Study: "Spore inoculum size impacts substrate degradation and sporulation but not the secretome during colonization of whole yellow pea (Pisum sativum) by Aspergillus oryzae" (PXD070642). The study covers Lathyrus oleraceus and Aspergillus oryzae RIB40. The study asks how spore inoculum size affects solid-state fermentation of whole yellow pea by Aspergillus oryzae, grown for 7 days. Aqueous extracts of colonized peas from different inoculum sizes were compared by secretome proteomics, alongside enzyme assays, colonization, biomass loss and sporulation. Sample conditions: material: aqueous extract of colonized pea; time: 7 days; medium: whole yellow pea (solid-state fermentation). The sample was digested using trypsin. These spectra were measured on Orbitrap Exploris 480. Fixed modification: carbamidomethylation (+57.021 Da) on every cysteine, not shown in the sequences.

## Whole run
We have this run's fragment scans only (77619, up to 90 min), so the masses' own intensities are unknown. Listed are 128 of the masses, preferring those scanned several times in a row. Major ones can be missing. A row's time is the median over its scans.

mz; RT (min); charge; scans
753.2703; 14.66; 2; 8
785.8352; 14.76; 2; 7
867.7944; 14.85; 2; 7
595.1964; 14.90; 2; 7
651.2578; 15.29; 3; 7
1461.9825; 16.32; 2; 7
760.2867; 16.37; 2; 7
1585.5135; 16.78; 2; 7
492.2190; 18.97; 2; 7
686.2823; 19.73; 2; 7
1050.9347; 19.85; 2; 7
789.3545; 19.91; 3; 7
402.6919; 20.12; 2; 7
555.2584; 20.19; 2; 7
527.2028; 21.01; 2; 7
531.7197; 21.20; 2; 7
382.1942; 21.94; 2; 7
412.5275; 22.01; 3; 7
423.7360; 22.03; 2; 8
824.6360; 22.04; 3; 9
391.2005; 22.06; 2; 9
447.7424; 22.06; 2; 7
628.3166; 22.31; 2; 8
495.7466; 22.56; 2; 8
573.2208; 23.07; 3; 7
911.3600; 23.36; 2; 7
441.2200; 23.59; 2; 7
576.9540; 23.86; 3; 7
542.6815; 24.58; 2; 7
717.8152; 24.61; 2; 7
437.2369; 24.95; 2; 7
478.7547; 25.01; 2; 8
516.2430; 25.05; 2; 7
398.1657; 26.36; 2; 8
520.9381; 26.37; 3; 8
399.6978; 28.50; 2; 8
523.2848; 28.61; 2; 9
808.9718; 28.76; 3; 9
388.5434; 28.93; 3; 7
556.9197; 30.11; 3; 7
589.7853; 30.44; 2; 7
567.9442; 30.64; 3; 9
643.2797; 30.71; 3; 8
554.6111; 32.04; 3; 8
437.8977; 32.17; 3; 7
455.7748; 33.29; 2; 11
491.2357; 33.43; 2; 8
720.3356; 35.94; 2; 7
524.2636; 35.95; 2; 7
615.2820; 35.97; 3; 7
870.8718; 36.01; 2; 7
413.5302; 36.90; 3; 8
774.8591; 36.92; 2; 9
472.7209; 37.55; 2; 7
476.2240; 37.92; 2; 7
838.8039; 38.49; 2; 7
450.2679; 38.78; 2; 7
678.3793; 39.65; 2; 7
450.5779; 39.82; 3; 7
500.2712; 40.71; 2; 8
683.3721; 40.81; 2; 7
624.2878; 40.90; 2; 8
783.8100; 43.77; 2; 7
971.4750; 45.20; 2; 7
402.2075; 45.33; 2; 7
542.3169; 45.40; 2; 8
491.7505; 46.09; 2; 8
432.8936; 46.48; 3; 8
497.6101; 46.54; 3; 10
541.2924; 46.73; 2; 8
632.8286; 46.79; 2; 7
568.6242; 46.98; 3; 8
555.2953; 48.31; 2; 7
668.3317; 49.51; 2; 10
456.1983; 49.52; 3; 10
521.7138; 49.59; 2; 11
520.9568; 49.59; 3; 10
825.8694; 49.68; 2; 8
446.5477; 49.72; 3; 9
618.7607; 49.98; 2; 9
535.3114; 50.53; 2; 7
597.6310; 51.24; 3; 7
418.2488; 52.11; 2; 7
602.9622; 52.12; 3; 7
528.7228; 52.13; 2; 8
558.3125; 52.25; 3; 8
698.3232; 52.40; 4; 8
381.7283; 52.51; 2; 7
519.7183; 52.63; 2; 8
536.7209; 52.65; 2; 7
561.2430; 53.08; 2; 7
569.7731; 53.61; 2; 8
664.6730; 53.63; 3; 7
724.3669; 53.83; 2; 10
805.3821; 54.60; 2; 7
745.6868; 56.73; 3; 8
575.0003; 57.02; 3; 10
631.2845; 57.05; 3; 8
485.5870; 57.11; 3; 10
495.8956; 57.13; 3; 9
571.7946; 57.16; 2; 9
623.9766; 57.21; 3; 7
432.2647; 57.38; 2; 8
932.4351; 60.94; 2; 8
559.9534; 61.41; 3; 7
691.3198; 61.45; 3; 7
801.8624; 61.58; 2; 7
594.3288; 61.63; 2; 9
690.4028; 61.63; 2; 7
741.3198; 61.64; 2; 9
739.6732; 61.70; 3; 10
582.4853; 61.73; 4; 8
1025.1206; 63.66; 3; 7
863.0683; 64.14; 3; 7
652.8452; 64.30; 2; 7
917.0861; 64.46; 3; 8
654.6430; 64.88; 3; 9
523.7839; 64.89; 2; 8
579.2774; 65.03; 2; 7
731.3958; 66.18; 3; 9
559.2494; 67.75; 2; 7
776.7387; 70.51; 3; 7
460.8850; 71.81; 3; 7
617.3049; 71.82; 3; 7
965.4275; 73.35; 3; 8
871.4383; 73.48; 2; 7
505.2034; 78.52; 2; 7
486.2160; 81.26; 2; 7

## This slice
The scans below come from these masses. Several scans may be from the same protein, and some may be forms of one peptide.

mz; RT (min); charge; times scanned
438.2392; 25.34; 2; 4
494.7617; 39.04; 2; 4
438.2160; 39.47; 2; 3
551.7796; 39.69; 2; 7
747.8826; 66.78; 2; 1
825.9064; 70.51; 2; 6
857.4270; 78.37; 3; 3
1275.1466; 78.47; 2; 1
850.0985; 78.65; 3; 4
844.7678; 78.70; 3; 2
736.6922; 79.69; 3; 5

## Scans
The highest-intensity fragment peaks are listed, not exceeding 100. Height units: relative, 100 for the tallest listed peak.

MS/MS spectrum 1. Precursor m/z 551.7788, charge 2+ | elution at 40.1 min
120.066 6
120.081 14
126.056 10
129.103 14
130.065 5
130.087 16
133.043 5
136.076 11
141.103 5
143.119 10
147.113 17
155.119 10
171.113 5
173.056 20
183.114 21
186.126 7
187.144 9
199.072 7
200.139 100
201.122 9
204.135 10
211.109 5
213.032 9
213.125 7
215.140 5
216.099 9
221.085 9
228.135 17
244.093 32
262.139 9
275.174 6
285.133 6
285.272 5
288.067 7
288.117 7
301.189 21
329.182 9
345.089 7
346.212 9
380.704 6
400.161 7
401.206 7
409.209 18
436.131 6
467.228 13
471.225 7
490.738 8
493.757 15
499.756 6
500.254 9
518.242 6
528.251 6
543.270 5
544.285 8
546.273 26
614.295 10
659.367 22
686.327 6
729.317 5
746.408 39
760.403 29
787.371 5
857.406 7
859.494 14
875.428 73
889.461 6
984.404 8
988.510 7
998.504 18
Fragment assignments: 147.113 y1, 262.139 y2, 409.209 y3, 546.273 y4, 760.403 y6, 380.704 y6²⁺, 875.428 y7, 988.510 y8, 228.135 b2, 129.103 y1-H2O, 130.087 y1-NH3, 528.251 y4-H2O, 857.406 y7-H2O, 211.109 b2-NH3, 200.139 a2, 543.270 precursor-NH3²⁺, 400.161 internal HFD, 467.228 internal DTIH, 120.081 Imm-F
Sequences that fit:
#1 NLDTIHFDK (confident)
Source protein: DNA, SC012 (AO090012000708, Q2UC76)

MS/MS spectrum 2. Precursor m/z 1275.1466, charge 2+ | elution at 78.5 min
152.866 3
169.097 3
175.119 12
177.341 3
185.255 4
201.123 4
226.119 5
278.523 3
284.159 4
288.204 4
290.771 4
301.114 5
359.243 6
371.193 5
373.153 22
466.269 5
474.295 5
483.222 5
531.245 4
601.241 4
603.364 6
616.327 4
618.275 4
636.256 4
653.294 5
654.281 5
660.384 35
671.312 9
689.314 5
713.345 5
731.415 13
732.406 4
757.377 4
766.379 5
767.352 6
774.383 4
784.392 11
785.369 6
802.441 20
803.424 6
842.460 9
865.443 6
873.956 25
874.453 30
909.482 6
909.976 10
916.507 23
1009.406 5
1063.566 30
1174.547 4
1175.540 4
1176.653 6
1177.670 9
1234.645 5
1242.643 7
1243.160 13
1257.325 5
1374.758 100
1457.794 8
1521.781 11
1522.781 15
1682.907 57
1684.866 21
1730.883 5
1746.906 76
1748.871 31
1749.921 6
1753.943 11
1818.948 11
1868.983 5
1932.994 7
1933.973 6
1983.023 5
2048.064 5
Fragment assignments: 175.119 y1, 288.204 y2, 359.243 y3, 603.364 y5, 660.384 y6, 731.415 y7, 916.507 y9, 1063.566 y10, 1176.653 y11, 1374.758 y13, 1521.781 y14, 1746.906 y16, 873.956 y16²⁺, 909.482 y17²⁺, 1932.994 y18, 201.123 b2, 616.327 b6, 1174.547 b11, 1457.794 y14-CH4SO, 1682.907 y16-CH4SO, 865.443 y16-NH3²⁺, 1753.943 y17-CH4SO, 1868.983 y18-CH4SO, 1983.023 y19-CH4SO, 284.159 b3-H2O, 371.193 b4-H2O, 713.345 b7-H2O, 784.392 b8-H2O, 785.369 b8-NH3, 1242.643 precursor-CH4SO²⁺, 169.097 internal AP, 226.119 internal PQ, 301.114 internal NDA, 373.153 internal PQM[Oxidation], 874.453 y16²⁺+i, 909.976 y17²⁺+i, 1522.781 y14+i
Sequences that fit:
#1 LSTSLNDAPQM[Oxidation]PTLFNAAGPFAIR picked at isotope +1 (confident)
Source protein: DNA, SC012 (AO090012000708, Q2UC76)

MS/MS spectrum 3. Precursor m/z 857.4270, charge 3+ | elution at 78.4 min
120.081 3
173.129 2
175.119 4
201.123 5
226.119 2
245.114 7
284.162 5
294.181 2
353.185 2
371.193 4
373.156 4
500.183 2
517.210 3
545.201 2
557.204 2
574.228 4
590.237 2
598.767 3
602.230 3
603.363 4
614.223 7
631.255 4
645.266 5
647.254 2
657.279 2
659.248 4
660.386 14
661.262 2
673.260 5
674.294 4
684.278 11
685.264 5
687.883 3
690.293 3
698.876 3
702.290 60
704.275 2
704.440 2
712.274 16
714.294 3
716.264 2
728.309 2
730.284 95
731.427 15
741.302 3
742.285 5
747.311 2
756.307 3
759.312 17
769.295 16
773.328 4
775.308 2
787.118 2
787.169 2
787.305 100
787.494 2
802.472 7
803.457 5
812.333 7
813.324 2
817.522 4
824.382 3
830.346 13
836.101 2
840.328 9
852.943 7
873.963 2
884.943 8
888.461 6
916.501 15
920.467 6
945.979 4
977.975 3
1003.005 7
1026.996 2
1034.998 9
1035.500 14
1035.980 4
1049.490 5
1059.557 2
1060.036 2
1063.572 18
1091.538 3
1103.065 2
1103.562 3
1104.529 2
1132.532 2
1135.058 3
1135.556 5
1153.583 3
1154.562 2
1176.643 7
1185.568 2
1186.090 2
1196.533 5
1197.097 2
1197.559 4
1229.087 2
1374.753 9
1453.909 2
Fragment assignments: 175.119 y1, 603.363 y5, 660.386 y6, 731.427 y7, 802.472 y8, 916.501 y9, 1063.572 y10, 1176.643 y11, 1374.753 y13, 687.883 y13²⁺, 873.963 y16²⁺, 977.975 y18²⁺, 1034.998 y19²⁺, 1091.538 y20²⁺, 1135.058 y21²⁺, 1185.568 y22²⁺, 1229.087 y23²⁺, 201.123 b2, 824.382 b8, 1049.490 b10, 1196.533 b11, 945.979 y18-CH4SO²⁺, 1003.005 y19-CH4SO²⁺, 1103.065 y21-CH4SO²⁺, 1153.583 y22-CH4SO²⁺, 1197.097 y23-CH4SO²⁺, 284.162 b3-H2O, 371.193 b4-H2O, 1132.532 b11-CH4SO, 173.129 a2, 836.101 precursor-CH4SO³⁺, 226.119 internal AGP, 373.156 internal PQM[Oxidation], 120.081 Imm-F, 1035.500 y19²⁺+i, 1103.562 y21-CH4SO²⁺+i, 1135.556 y21²⁺+i
Sequences that fit:
#1 LSTSLNDAPQM[Oxidation]PTLFNAAGPFAIR with a sodium ion in place of a proton (+21.982 Da); the site is not settled (fairly confident)
Source protein: DNA, SC012 (AO090012000708, Q2UC76)

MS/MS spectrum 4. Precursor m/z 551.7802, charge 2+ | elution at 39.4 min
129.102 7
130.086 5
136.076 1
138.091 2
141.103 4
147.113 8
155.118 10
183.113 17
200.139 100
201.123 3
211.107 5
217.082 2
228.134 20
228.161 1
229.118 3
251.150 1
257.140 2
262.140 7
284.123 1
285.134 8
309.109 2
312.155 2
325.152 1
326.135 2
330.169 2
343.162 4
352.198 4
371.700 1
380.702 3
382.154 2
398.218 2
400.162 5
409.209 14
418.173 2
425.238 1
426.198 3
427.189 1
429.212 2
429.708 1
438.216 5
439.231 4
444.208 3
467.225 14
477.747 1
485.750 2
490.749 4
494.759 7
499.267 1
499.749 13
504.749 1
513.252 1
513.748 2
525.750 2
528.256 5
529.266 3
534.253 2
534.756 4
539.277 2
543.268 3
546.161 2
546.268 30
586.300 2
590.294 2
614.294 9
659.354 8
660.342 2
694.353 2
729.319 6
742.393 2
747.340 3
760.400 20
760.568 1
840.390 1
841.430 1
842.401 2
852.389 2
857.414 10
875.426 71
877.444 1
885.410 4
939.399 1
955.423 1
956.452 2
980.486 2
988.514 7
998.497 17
Same precursor as scan 1. Shared peaks include scan 1's y1, y2, y3, y4, y6, y6²⁺, y7 and y8.
Fragment assignments: 147.113 y1, 262.140 y2, 409.209 y3, 546.268 y4, 659.354 y5, 760.400 y6, 380.702 y6²⁺, 875.426 y7, 438.216 y7²⁺, 988.514 y8, 494.759 y8²⁺, 228.134 b2, 343.162 b3, 444.208 b4, 694.353 b6, 841.430 b7, 956.452 b8, 129.102 y1-H2O, 130.086 y1-NH3, 528.256 y4-H2O, 742.393 y6-H2O, 371.700 y6-H2O²⁺, 857.414 y7-H2O, 429.212 y7-H2O²⁺, 429.708 y7-NH3²⁺, 485.750 y8-H2O²⁺, 211.107 b2-NH3, 325.152 b3-H2O, 326.135 b3-NH3, 426.198 b4-H2O, 427.189 b4-NH3, 539.277 b5-H2O, 200.139 a2, 543.268 precursor-NH3²⁺, 201.123 internal LD-CO, 217.082 internal DT, 229.118 internal LD, 251.150 internal IH, 257.140 internal HF-CO, 285.134 internal HF, 312.155 internal LDT-H2O, 330.169 internal LDT, 352.198 internal TIH, 398.218 internal IHF, 400.162 internal HFD, 467.225 internal DTIH, 499.267 internal TIHF
Sequences that fit:
#1 NLDTIHFDK (confident)
Source protein: DNA, SC012 (AO090012000708, Q2UC76)

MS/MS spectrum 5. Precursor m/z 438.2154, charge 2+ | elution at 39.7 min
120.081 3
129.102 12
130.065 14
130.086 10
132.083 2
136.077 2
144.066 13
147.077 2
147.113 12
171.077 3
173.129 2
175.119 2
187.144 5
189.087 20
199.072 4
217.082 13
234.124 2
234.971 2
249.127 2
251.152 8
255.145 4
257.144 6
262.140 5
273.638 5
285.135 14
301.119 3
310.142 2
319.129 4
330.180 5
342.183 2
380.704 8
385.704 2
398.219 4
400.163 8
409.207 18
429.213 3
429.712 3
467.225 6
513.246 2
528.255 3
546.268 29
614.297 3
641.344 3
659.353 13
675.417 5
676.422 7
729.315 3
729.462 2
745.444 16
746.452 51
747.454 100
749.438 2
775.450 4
Relative to scan 1, this peptide measures about 227.13 Da lighter. Shared peaks include that scan's y1, y2, y3, y4 and y6²⁺.
Fragment assignments: 147.113 y1, 262.140 y2, 409.207 y3, 546.268 y4, 273.638 y4²⁺, 659.353 y5, 330.180 y5²⁺, 380.704 y6²⁺, 217.082 b2, 467.225 b4, 614.297 b5, 729.315 b6, 129.102 y1-H2O, 130.086 y1-NH3, 528.255 y4-H2O, 641.344 y5-H2O, 199.072 b2-H2O, 189.087 a2, 429.213 precursor-H2O²⁺, 398.219 internal IHF, 400.163 internal HFD, 513.246 internal IHFD, 120.081 Imm-F, 429.712 precursor-H2O²⁺+i
Sequences that fit:
#1 DTIHFDK (confident)
Source protein: DNA, SC012 (AO090012000708, Q2UC76)

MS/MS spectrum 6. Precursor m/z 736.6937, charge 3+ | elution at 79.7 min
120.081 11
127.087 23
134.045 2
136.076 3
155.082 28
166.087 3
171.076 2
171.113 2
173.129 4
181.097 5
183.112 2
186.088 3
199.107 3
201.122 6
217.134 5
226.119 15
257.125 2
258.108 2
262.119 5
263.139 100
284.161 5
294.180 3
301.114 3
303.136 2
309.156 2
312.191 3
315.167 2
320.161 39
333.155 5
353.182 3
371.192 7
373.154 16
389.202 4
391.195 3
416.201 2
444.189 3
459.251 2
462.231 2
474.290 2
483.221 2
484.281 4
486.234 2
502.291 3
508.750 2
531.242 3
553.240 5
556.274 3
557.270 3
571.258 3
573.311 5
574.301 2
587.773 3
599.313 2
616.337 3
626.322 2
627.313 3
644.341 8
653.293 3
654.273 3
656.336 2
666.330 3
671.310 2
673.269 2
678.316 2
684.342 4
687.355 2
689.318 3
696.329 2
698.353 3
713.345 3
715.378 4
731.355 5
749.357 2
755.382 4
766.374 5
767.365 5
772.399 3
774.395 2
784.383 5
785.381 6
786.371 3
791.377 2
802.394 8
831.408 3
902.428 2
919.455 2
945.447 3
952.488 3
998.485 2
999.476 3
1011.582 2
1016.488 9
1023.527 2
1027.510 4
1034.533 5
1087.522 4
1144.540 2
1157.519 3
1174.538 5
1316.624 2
Fragment assignments: 166.087 y1, 263.139 y2, 320.161 y3, 391.195 y4, 462.231 y5, 1034.533 y10, 201.122 b2, 389.202 b4, 502.291 b5, 616.337 b6, 731.355 b7, 802.394 b8, 1027.510 b10, 1174.538 b11, 919.455 y9-H2O, 183.112 b2-H2O, 284.161 b3-H2O, 371.192 b4-H2O, 484.281 b5-H2O, 599.313 b6-NH3, 713.345 b7-H2O, 784.383 b8-H2O, 785.381 b8-NH3, 1157.519 b11-NH3, 173.129 a2, 474.290 a5, 774.395 a8, 127.087 internal GP-CO, 155.082 internal GP, 171.113 internal PT-CO, 181.097 internal PT-H2O, 186.088 internal NA, 199.107 internal PT, 226.119 internal PQ, 257.125 internal NAA, 262.119 internal FN, 294.180 internal PTL-H2O, 301.114 internal NDA, 312.191 internal PTL, 315.167 internal SLN, 333.155 internal FNA, 373.154 internal PQM[Oxidation], 444.189 internal APQM[Oxidation], 571.258 internal PQM[Oxidation]PT, 644.341 internal PTLFNA, 684.342 internal PQM[Oxidation]PTL, 120.081 Imm-F
Sequences that fit:
#1 LSTSLNDAPQM[Oxidation]PTLFNAAGPF (confident)
Source protein: DNA, SC012 (AO090012000708, Q2UC76)

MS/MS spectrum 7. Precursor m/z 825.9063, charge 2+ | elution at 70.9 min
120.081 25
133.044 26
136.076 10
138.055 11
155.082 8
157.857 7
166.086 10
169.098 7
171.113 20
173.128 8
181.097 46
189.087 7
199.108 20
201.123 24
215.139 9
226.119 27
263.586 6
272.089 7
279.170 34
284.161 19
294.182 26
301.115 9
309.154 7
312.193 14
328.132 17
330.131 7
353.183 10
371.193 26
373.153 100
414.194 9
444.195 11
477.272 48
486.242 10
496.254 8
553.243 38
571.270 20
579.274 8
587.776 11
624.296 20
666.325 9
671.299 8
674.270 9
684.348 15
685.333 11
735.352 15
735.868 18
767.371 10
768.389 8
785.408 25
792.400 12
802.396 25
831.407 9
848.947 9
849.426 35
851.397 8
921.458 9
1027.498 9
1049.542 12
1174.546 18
Compared with scan 6, this peptide measures about 557.26 Da lighter. Recurring here: that scan's b2, b8, b10, b11 and y1. Moved by the same mass: scan 6's y10 to 477.272 (y4 here).
Fragment assignments: 166.086 y1, 279.170 y2, 477.272 y4, 624.296 y5, 849.426 y7, 201.123 b2, 802.396 b8, 1027.498 b10, 1174.546 b11, 735.352 y6-NH3, 831.407 y7-H2O, 284.161 b3-H2O, 371.193 b4-H2O, 173.128 a2, 294.182 internal PTL-H2O, 301.115 internal NDA, 312.193 internal PTL, 373.153 internal PQM[Oxidation], 120.081 Imm-F
Sequences that fit:
#1 LSTSLNDAPQM[Oxidation]PTLF (fairly confident)
Source protein: DNA, SC012 (AO090012000708, Q2UC76)

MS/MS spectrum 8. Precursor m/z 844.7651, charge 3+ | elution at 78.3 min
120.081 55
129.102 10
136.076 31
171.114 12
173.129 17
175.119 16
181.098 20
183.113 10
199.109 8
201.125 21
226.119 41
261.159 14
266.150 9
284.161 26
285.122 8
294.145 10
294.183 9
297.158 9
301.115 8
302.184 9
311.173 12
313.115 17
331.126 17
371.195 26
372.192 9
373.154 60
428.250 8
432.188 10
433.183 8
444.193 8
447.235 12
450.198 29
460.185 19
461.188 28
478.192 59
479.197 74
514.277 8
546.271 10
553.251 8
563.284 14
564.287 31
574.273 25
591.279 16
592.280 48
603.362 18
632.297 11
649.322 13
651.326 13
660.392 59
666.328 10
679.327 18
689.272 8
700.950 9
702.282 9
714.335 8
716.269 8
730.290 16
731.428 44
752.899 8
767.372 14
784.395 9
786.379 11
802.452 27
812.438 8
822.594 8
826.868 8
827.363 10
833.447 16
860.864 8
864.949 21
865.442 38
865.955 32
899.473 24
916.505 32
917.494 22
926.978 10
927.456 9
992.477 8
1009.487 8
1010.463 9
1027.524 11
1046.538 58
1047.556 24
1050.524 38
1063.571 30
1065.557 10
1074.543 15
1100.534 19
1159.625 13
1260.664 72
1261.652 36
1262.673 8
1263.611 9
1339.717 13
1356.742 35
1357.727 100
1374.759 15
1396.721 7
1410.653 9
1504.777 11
Compared with scan 3, the neutral mass is about 37.99 Da lighter. The peaks in common include that scan's b2, y1, y5, y6, y7, y9, y10 and y13.
Fragment assignments: 175.119 y1, 603.362 y5, 302.184 y5²⁺, 660.392 y6, 731.428 y7, 802.452 y8, 916.505 y9, 1063.571 y10, 1374.759 y13, 865.955 y16²⁺, 201.125 b2, 1027.524 b10, 899.473 y9-NH3, 1046.538 y10-NH3, 1159.625 y11-NH3, 1260.664 y12-NH3, 1356.742 y13-H2O, 1357.727 y13-NH3, 183.113 b2-H2O, 284.161 b3-H2O, 371.195 b4-H2O, 714.335 b7-NH3, 784.395 b8-H2O, 1009.487 b10-H2O, 1010.463 b10-NH3, 173.129 a2, 226.119 internal AGP, 297.158 internal APQ, 301.115 internal NDA, 120.081 Imm-F
Sequences that fit:
#1 LSTSLNDAPQMPTLFNAAGPFAIR (fairly confident)
Source protein: DNA, SC012 (AO090012000708, Q2UC76)

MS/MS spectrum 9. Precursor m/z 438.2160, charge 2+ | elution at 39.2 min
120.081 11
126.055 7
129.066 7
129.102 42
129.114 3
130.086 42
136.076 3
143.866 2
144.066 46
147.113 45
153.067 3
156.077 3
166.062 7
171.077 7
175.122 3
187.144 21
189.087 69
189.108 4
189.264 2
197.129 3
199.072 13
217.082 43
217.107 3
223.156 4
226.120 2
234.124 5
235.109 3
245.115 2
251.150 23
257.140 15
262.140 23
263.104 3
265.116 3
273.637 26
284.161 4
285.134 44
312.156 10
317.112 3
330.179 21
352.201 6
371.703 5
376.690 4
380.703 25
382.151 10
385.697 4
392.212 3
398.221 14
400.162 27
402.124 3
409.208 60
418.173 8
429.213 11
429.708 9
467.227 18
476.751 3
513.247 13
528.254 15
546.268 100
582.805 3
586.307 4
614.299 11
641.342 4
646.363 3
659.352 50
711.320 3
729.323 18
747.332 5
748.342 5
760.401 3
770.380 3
The same precursor as scan 5 and at about the same time. The peaks in common include scan 5's y1, y2, y3, y4, y4²⁺, y5, y5²⁺ and y6²⁺.
Fragment assignments: 147.113 y1, 262.140 y2, 409.208 y3, 546.268 y4, 273.637 y4²⁺, 659.352 y5, 330.179 y5²⁺, 760.401 y6, 380.703 y6²⁺, 217.082 b2, 467.227 b4, 614.299 b5, 729.323 b6, 129.102 y1-H2O, 130.086 y1-NH3, 245.115 y2-NH3, 528.254 y4-H2O, 641.342 y5-H2O, 199.072 b2-H2O, 312.156 b3-H2O, 189.087 a2, 429.213 precursor-H2O²⁺, 429.708 precursor-NH3²⁺, 223.156 internal IH-CO, 235.109 internal FD-CO, 251.150 internal IH, 257.140 internal HF-CO, 263.104 internal FD, 285.134 internal HF, 352.201 internal TIH, 398.221 internal IHF, 400.162 internal HFD, 513.247 internal IHFD, 120.081 Imm-F
Sequences that fit:
#1 DTIHFDK (confident)
Source protein: DNA, SC012 (AO090012000708, Q2UC76)

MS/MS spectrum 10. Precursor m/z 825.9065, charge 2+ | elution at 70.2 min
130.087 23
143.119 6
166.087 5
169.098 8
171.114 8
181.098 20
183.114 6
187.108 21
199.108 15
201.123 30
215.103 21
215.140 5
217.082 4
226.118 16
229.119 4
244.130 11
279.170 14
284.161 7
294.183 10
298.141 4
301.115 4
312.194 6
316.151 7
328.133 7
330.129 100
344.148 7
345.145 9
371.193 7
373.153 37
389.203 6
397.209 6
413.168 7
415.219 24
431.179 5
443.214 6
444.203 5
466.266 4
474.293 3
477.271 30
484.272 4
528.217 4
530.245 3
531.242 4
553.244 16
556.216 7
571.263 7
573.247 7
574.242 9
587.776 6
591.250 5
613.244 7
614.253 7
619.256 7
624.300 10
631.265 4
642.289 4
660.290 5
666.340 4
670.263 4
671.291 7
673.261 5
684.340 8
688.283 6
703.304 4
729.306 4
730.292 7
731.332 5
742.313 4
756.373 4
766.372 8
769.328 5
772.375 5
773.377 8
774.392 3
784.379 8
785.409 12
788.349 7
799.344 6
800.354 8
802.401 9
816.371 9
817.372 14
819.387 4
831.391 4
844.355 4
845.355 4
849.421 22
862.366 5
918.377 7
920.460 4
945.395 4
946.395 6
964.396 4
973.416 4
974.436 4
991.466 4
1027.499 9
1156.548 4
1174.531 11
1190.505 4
Same precursor as scan 7. Recurring here: scan 7's b8, b10, b11, y1, y2, y4, y5 and y7.
Fragment assignments: 166.087 y1, 279.170 y2, 477.271 y4, 624.300 y5, 849.421 y7, 920.460 y8, 201.123 b2, 389.203 b4, 802.401 b8, 1027.499 b10, 1174.531 b11, 831.391 y7-H2O, 183.114 b2-H2O, 284.161 b3-H2O, 371.193 b4-H2O, 484.272 b5-H2O, 784.379 b8-H2O, 1156.548 b11-H2O, 294.183 internal PTL-H2O, 301.115 internal NDA, 312.194 internal PTL, 373.153 internal PQM[Oxidation], 684.340 internal PQM[Oxidation]PTL
Sequences that fit:
#1 LSTSLNDAPQM[Oxidation]PTLF (confident)
Source protein: DNA, SC012 (AO090012000708, Q2UC76)

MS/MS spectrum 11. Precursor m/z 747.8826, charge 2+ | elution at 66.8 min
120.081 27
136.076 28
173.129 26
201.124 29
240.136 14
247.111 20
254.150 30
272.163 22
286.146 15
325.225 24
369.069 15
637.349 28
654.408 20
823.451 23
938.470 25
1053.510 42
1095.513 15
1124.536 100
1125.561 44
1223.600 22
Fragment assignments: 637.349 y4, 823.451 y6, 938.470 y7, 1053.510 y8, 1124.536 y9, 1223.600 y10, 272.163 b3, 254.150 b3-H2O, 173.129 internal TV-CO, 201.124 internal TV, 136.076 Imm-Y
Sequences that fit:
#1 LGTVADDSVWYLR (confident)
Source protein: DNA, SC012 (AO090012000708, Q2UC76)

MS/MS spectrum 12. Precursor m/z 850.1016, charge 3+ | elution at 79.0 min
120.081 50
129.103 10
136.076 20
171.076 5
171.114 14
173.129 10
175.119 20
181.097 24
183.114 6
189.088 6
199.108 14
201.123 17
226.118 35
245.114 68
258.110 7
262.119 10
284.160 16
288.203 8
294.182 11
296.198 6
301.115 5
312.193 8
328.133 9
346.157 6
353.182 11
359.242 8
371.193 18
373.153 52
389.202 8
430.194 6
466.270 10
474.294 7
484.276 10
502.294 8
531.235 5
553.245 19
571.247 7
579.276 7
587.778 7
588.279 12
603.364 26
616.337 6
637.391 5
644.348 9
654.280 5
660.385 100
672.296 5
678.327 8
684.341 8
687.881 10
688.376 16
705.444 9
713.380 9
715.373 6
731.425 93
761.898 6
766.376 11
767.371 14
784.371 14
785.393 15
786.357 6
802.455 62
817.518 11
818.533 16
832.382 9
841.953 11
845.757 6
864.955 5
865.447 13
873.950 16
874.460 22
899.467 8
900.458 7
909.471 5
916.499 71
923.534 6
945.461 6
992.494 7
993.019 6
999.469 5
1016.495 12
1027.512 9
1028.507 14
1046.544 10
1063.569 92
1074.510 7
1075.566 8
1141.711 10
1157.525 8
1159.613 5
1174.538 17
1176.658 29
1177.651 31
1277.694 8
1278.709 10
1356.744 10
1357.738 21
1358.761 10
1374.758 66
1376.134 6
Against scan 8, the neutral mass is about 16.01 Da heavier. Recurring here: that scan's y1, y5, y6, y7, y8, y9, y10 and y13. Moved by the same mass, divided by the ion's charge: scan 8's y16²⁺ to 873.950.
Fragment assignments: 175.119 y1, 288.203 y2, 359.242 y3, 603.364 y5, 660.385 y6, 731.425 y7, 802.455 y8, 916.499 y9, 1063.569 y10, 1176.658 y11, 1277.694 y12, 1374.758 y13, 687.881 y13²⁺, 873.950 y16²⁺, 909.471 y17²⁺, 201.123 b2, 389.202 b4, 502.294 b5, 616.337 b6, 1027.512 b10, 1174.538 b11, 899.467 y9-NH3, 1046.544 y10-NH3, 1159.613 y11-NH3, 1356.744 y13-H2O, 1357.738 y13-NH3, 841.953 y16-CH4SO²⁺, 864.955 y16-H2O²⁺, 865.447 y16-NH3²⁺, 900.458 y17-H2O²⁺, 183.114 b2-H2O, 284.160 b3-H2O, 371.193 b4-H2O, 484.276 b5-H2O, 784.371 b8-H2O, 1157.525 b11-NH3, 173.129 a2, 474.294 a5, 171.076 internal ST-H2O, 171.114 internal PT-CO, 181.097 internal PT-H2O, 189.088 internal ST, 199.108 internal PT, 226.118 internal PQ, 262.119 internal FN, 294.182 internal PTL-H2O, 301.115 internal NDA, 312.193 internal PTL, 373.153 internal PQM[Oxidation], 430.194 internal SLND, 684.341 internal PQM[Oxidation]PTL, 120.081 Imm-F, 1177.651 y11+i
Sequences that fit:
#1 LSTSLNDAPQM[Oxidation]PTLFNAAGPFAIR (confident)
Source protein: DNA, SC012 (AO090012000708, Q2UC76)

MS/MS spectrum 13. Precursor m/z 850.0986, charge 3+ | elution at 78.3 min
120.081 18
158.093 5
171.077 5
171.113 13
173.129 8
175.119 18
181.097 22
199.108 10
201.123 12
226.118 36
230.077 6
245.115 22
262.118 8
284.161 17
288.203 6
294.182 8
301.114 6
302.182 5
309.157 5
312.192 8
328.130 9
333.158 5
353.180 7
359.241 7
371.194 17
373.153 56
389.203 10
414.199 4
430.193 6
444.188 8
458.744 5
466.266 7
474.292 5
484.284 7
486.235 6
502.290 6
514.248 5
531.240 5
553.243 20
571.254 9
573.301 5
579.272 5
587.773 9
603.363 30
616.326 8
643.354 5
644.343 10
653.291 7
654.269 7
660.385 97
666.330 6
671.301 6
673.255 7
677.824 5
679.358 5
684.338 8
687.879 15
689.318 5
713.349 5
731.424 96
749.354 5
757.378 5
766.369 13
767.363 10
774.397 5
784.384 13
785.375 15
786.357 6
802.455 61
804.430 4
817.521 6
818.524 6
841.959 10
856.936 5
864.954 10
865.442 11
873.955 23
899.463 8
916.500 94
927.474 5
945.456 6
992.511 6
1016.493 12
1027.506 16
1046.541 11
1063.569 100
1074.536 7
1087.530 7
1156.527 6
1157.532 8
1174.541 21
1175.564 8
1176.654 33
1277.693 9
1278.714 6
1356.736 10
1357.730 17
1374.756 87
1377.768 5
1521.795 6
The same precursor as scan 12. The peaks in common include that scan's y8, y9, y10, y11, y12, y13, y13²⁺ and y16²⁺.
Fragment assignments: 175.119 y1, 288.203 y2, 359.241 y3, 603.363 y5, 302.182 y5²⁺, 660.385 y6, 731.424 y7, 802.455 y8, 916.500 y9, 1063.569 y10, 1176.654 y11, 1277.693 y12, 1374.756 y13, 687.879 y13²⁺, 1521.795 y14, 873.955 y16²⁺, 201.123 b2, 389.203 b4, 502.290 b5, 616.326 b6, 1027.506 b10, 1174.541 b11, 158.093 y1-NH3, 643.354 y6-NH3, 1046.541 y10-NH3, 1356.736 y13-H2O, 1357.730 y13-NH3, 679.358 y13-NH3²⁺, 841.959 y16-CH4SO²⁺, 864.954 y16-H2O²⁺, 865.442 y16-NH3²⁺, 284.161 b3-H2O, 371.194 b4-H2O, 484.284 b5-H2O, 713.349 b7-H2O, 784.384 b8-H2O, 785.375 b8-NH3, 1156.527 b11-H2O, 173.129 a2, 474.292 a5, 171.113 internal PT-CO, 181.097 internal PT-H2O, 199.108 internal PT, 226.118 internal PQ, 230.077 internal ND, 262.118 internal FN, 294.182 internal PTL-H2O, 301.114 internal NDA, 312.192 internal PTL, 333.158 internal FNA, 373.153 internal PQM[Oxidation], 414.199 internal LNDA, 430.193 internal SLND, 444.188 internal APQM[Oxidation], 571.254 internal PQM[Oxidation]PT, 573.301 internal PTLFN, 644.343 internal PTLFNA, 684.338 internal PQM[Oxidation]PTL, 120.081 Imm-F, 1157.532 b11-H2O+i
Sequences that fit:
#1 LSTSLNDAPQM[Oxidation]PTLFNAAGPFAIR (confident)
Source protein: DNA, SC012 (AO090012000708, Q2UC76)

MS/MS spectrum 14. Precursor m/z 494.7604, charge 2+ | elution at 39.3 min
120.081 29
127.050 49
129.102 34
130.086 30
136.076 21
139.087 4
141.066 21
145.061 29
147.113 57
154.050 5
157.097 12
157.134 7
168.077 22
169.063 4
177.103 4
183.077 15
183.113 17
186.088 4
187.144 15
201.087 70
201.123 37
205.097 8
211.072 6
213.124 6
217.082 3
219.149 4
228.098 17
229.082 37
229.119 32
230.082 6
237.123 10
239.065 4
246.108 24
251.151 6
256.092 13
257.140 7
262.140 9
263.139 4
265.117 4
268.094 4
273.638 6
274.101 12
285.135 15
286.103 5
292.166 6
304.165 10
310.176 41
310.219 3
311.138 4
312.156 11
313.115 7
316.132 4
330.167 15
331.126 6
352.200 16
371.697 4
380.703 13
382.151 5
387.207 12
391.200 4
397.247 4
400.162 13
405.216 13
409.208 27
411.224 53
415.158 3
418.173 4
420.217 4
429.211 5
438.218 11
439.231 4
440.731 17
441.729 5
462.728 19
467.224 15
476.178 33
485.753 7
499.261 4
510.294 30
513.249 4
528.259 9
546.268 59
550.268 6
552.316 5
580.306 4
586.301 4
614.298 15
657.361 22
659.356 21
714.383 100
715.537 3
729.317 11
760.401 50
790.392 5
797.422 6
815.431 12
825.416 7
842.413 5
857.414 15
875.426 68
Relative to scan 9, the neutral mass is about 113.09 Da heavier. Shared peaks include that scan's y1, y2, y3, y4, y4²⁺, y5, y6 and y6²⁺. Shifted by that mass: scan 9's b2 to 330.167 (b3 here), b4 to 580.306 (b5 here), b6 to 842.413 (b7 here).
Fragment assignments: 147.113 y1, 262.140 y2, 409.208 y3, 546.268 y4, 273.638 y4²⁺, 659.356 y5, 760.401 y6, 380.703 y6²⁺, 875.426 y7, 438.218 y7²⁺, 229.119 b2, 330.167 b3, 580.306 b5, 842.413 b7, 129.102 y1-H2O, 130.086 y1-NH3, 391.200 y3-H2O, 528.259 y4-H2O, 371.697 y6-H2O²⁺, 857.414 y7-H2O, 429.211 y7-H2O²⁺, 312.156 b3-H2O, 201.123 a2, 552.316 a5, 485.753 precursor-H2O²⁺, 352.200 internal TIH, 400.162 internal HFD, 467.224 internal DTIH, 513.249 internal IHFD, 120.081 Imm-F
Sequences that fit:
#1 LDTIHFDK (confident)
Source protein: DNA, SC012 (AO090012000708, Q2UC76)

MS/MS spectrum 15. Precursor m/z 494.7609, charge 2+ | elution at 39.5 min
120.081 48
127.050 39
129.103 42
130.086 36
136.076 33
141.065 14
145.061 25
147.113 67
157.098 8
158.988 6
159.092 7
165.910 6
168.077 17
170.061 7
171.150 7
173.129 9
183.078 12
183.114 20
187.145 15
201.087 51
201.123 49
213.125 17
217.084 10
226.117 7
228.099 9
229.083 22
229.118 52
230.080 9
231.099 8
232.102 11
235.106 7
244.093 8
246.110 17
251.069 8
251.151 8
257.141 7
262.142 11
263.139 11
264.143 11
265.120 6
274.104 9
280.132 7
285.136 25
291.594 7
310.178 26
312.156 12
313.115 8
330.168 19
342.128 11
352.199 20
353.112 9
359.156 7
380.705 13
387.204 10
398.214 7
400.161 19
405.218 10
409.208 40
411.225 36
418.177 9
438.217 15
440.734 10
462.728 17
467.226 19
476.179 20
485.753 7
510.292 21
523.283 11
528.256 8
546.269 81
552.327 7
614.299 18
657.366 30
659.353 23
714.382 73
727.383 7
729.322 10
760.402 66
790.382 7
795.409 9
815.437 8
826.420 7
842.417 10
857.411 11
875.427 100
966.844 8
Same precursor as scan 14 and at about the same time. Recurring here: scan 14's y2, y3, y4, y5, y6, y6²⁺, y7 and y7²⁺.
Fragment assignments: 147.113 y1, 262.142 y2, 409.208 y3, 546.269 y4, 659.353 y5, 760.402 y6, 380.705 y6²⁺, 875.427 y7, 438.217 y7²⁺, 229.118 b2, 330.168 b3, 727.383 b6, 842.417 b7, 129.103 y1-H2O, 130.086 y1-NH3, 528.256 y4-H2O, 265.120 y4-NH3²⁺, 857.411 y7-H2O, 312.156 b3-H2O, 201.123 a2, 485.753 precursor-H2O²⁺, 217.084 internal DT, 251.151 internal IH, 257.141 internal HF-CO, 285.136 internal HF, 352.199 internal TIH, 400.161 internal HFD, 467.226 internal DTIH, 120.081 Imm-F
Sequences that fit:
#1 LDTIHFDK (confident)
Source protein: DNA, SC012 (AO090012000708, Q2UC76)

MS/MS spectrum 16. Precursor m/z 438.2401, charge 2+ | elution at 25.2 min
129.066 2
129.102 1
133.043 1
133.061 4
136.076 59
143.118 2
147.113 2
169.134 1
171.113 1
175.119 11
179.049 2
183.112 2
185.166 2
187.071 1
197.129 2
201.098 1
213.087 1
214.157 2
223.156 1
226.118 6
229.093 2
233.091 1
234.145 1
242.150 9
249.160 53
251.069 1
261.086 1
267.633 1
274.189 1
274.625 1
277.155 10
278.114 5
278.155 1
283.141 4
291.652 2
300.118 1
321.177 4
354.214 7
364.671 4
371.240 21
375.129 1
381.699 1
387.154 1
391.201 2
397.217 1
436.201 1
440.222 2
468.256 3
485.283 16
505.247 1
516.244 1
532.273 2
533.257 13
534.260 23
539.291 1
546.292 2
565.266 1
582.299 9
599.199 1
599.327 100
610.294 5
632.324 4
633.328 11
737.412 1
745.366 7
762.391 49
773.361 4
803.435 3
Fragment assignments: 175.119 y1, 274.189 y2, 371.240 y3, 485.283 y4, 599.327 y5, 762.391 y6, 381.699 y6²⁺, 277.155 b2, 391.201 b3, 505.247 b4, 354.214 y3-NH3, 468.256 y4-NH3, 582.299 y5-NH3, 291.652 y5-NH3²⁺, 745.366 y6-NH3, 249.160 a2, 169.134 internal PV-CO, 197.129 internal PV, 201.098 internal NN-CO, 229.093 internal NN, 278.114 internal YN, 136.076 Imm-Y
Sequences that fit:
#1 LYNNPVR (confident)
Source protein: DNA, SC012 (AO090012000708, Q2UC76)

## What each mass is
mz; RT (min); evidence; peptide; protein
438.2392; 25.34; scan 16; LYNNPVR; DNA, SC012 (Q2UC76)
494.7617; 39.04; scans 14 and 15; LDTIHFDK; DNA, SC012 (Q2UC76)
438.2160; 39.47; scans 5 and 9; DTIHFDK; DNA, SC012 (Q2UC76)
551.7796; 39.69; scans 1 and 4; NLDTIHFDK; DNA, SC012 (Q2UC76)
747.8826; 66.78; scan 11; LGTVADDSVWYLR; DNA, SC012 (Q2UC76)
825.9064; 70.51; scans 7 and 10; LSTSLNDAPQM[Oxidation]PTLF; DNA, SC012 (Q2UC76)
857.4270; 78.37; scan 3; LSTSLNDAPQM[Oxidation]PTLFNAAGPFAIR plus a sodium ion in place of a proton (+21.982 Da), site not determined; DNA, SC012 (Q2UC76)
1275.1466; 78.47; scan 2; LSTSLNDAPQM[Oxidation]PTLFNAAGPFAIR picked at isotope +1; DNA, SC012 (Q2UC76)
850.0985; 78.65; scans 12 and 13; LSTSLNDAPQM[Oxidation]PTLFNAAGPFAIR; DNA, SC012 (Q2UC76)
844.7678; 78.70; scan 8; LSTSLNDAPQMPTLFNAAGPFAIR; DNA, SC012 (Q2UC76)
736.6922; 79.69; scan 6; LSTSLNDAPQM[Oxidation]PTLFNAAGPF; DNA, SC012 (Q2UC76)

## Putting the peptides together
- Scans 1, 2, 3, 4, 5, 6, 7, 8, 9, 10, 11, 12, 13, 14, 15 and 16: 8 peptides of DNA, SC012 (AO090012000708, Q2UC76). These scans cover residues 77-92 and 117-153 of its 154 residues.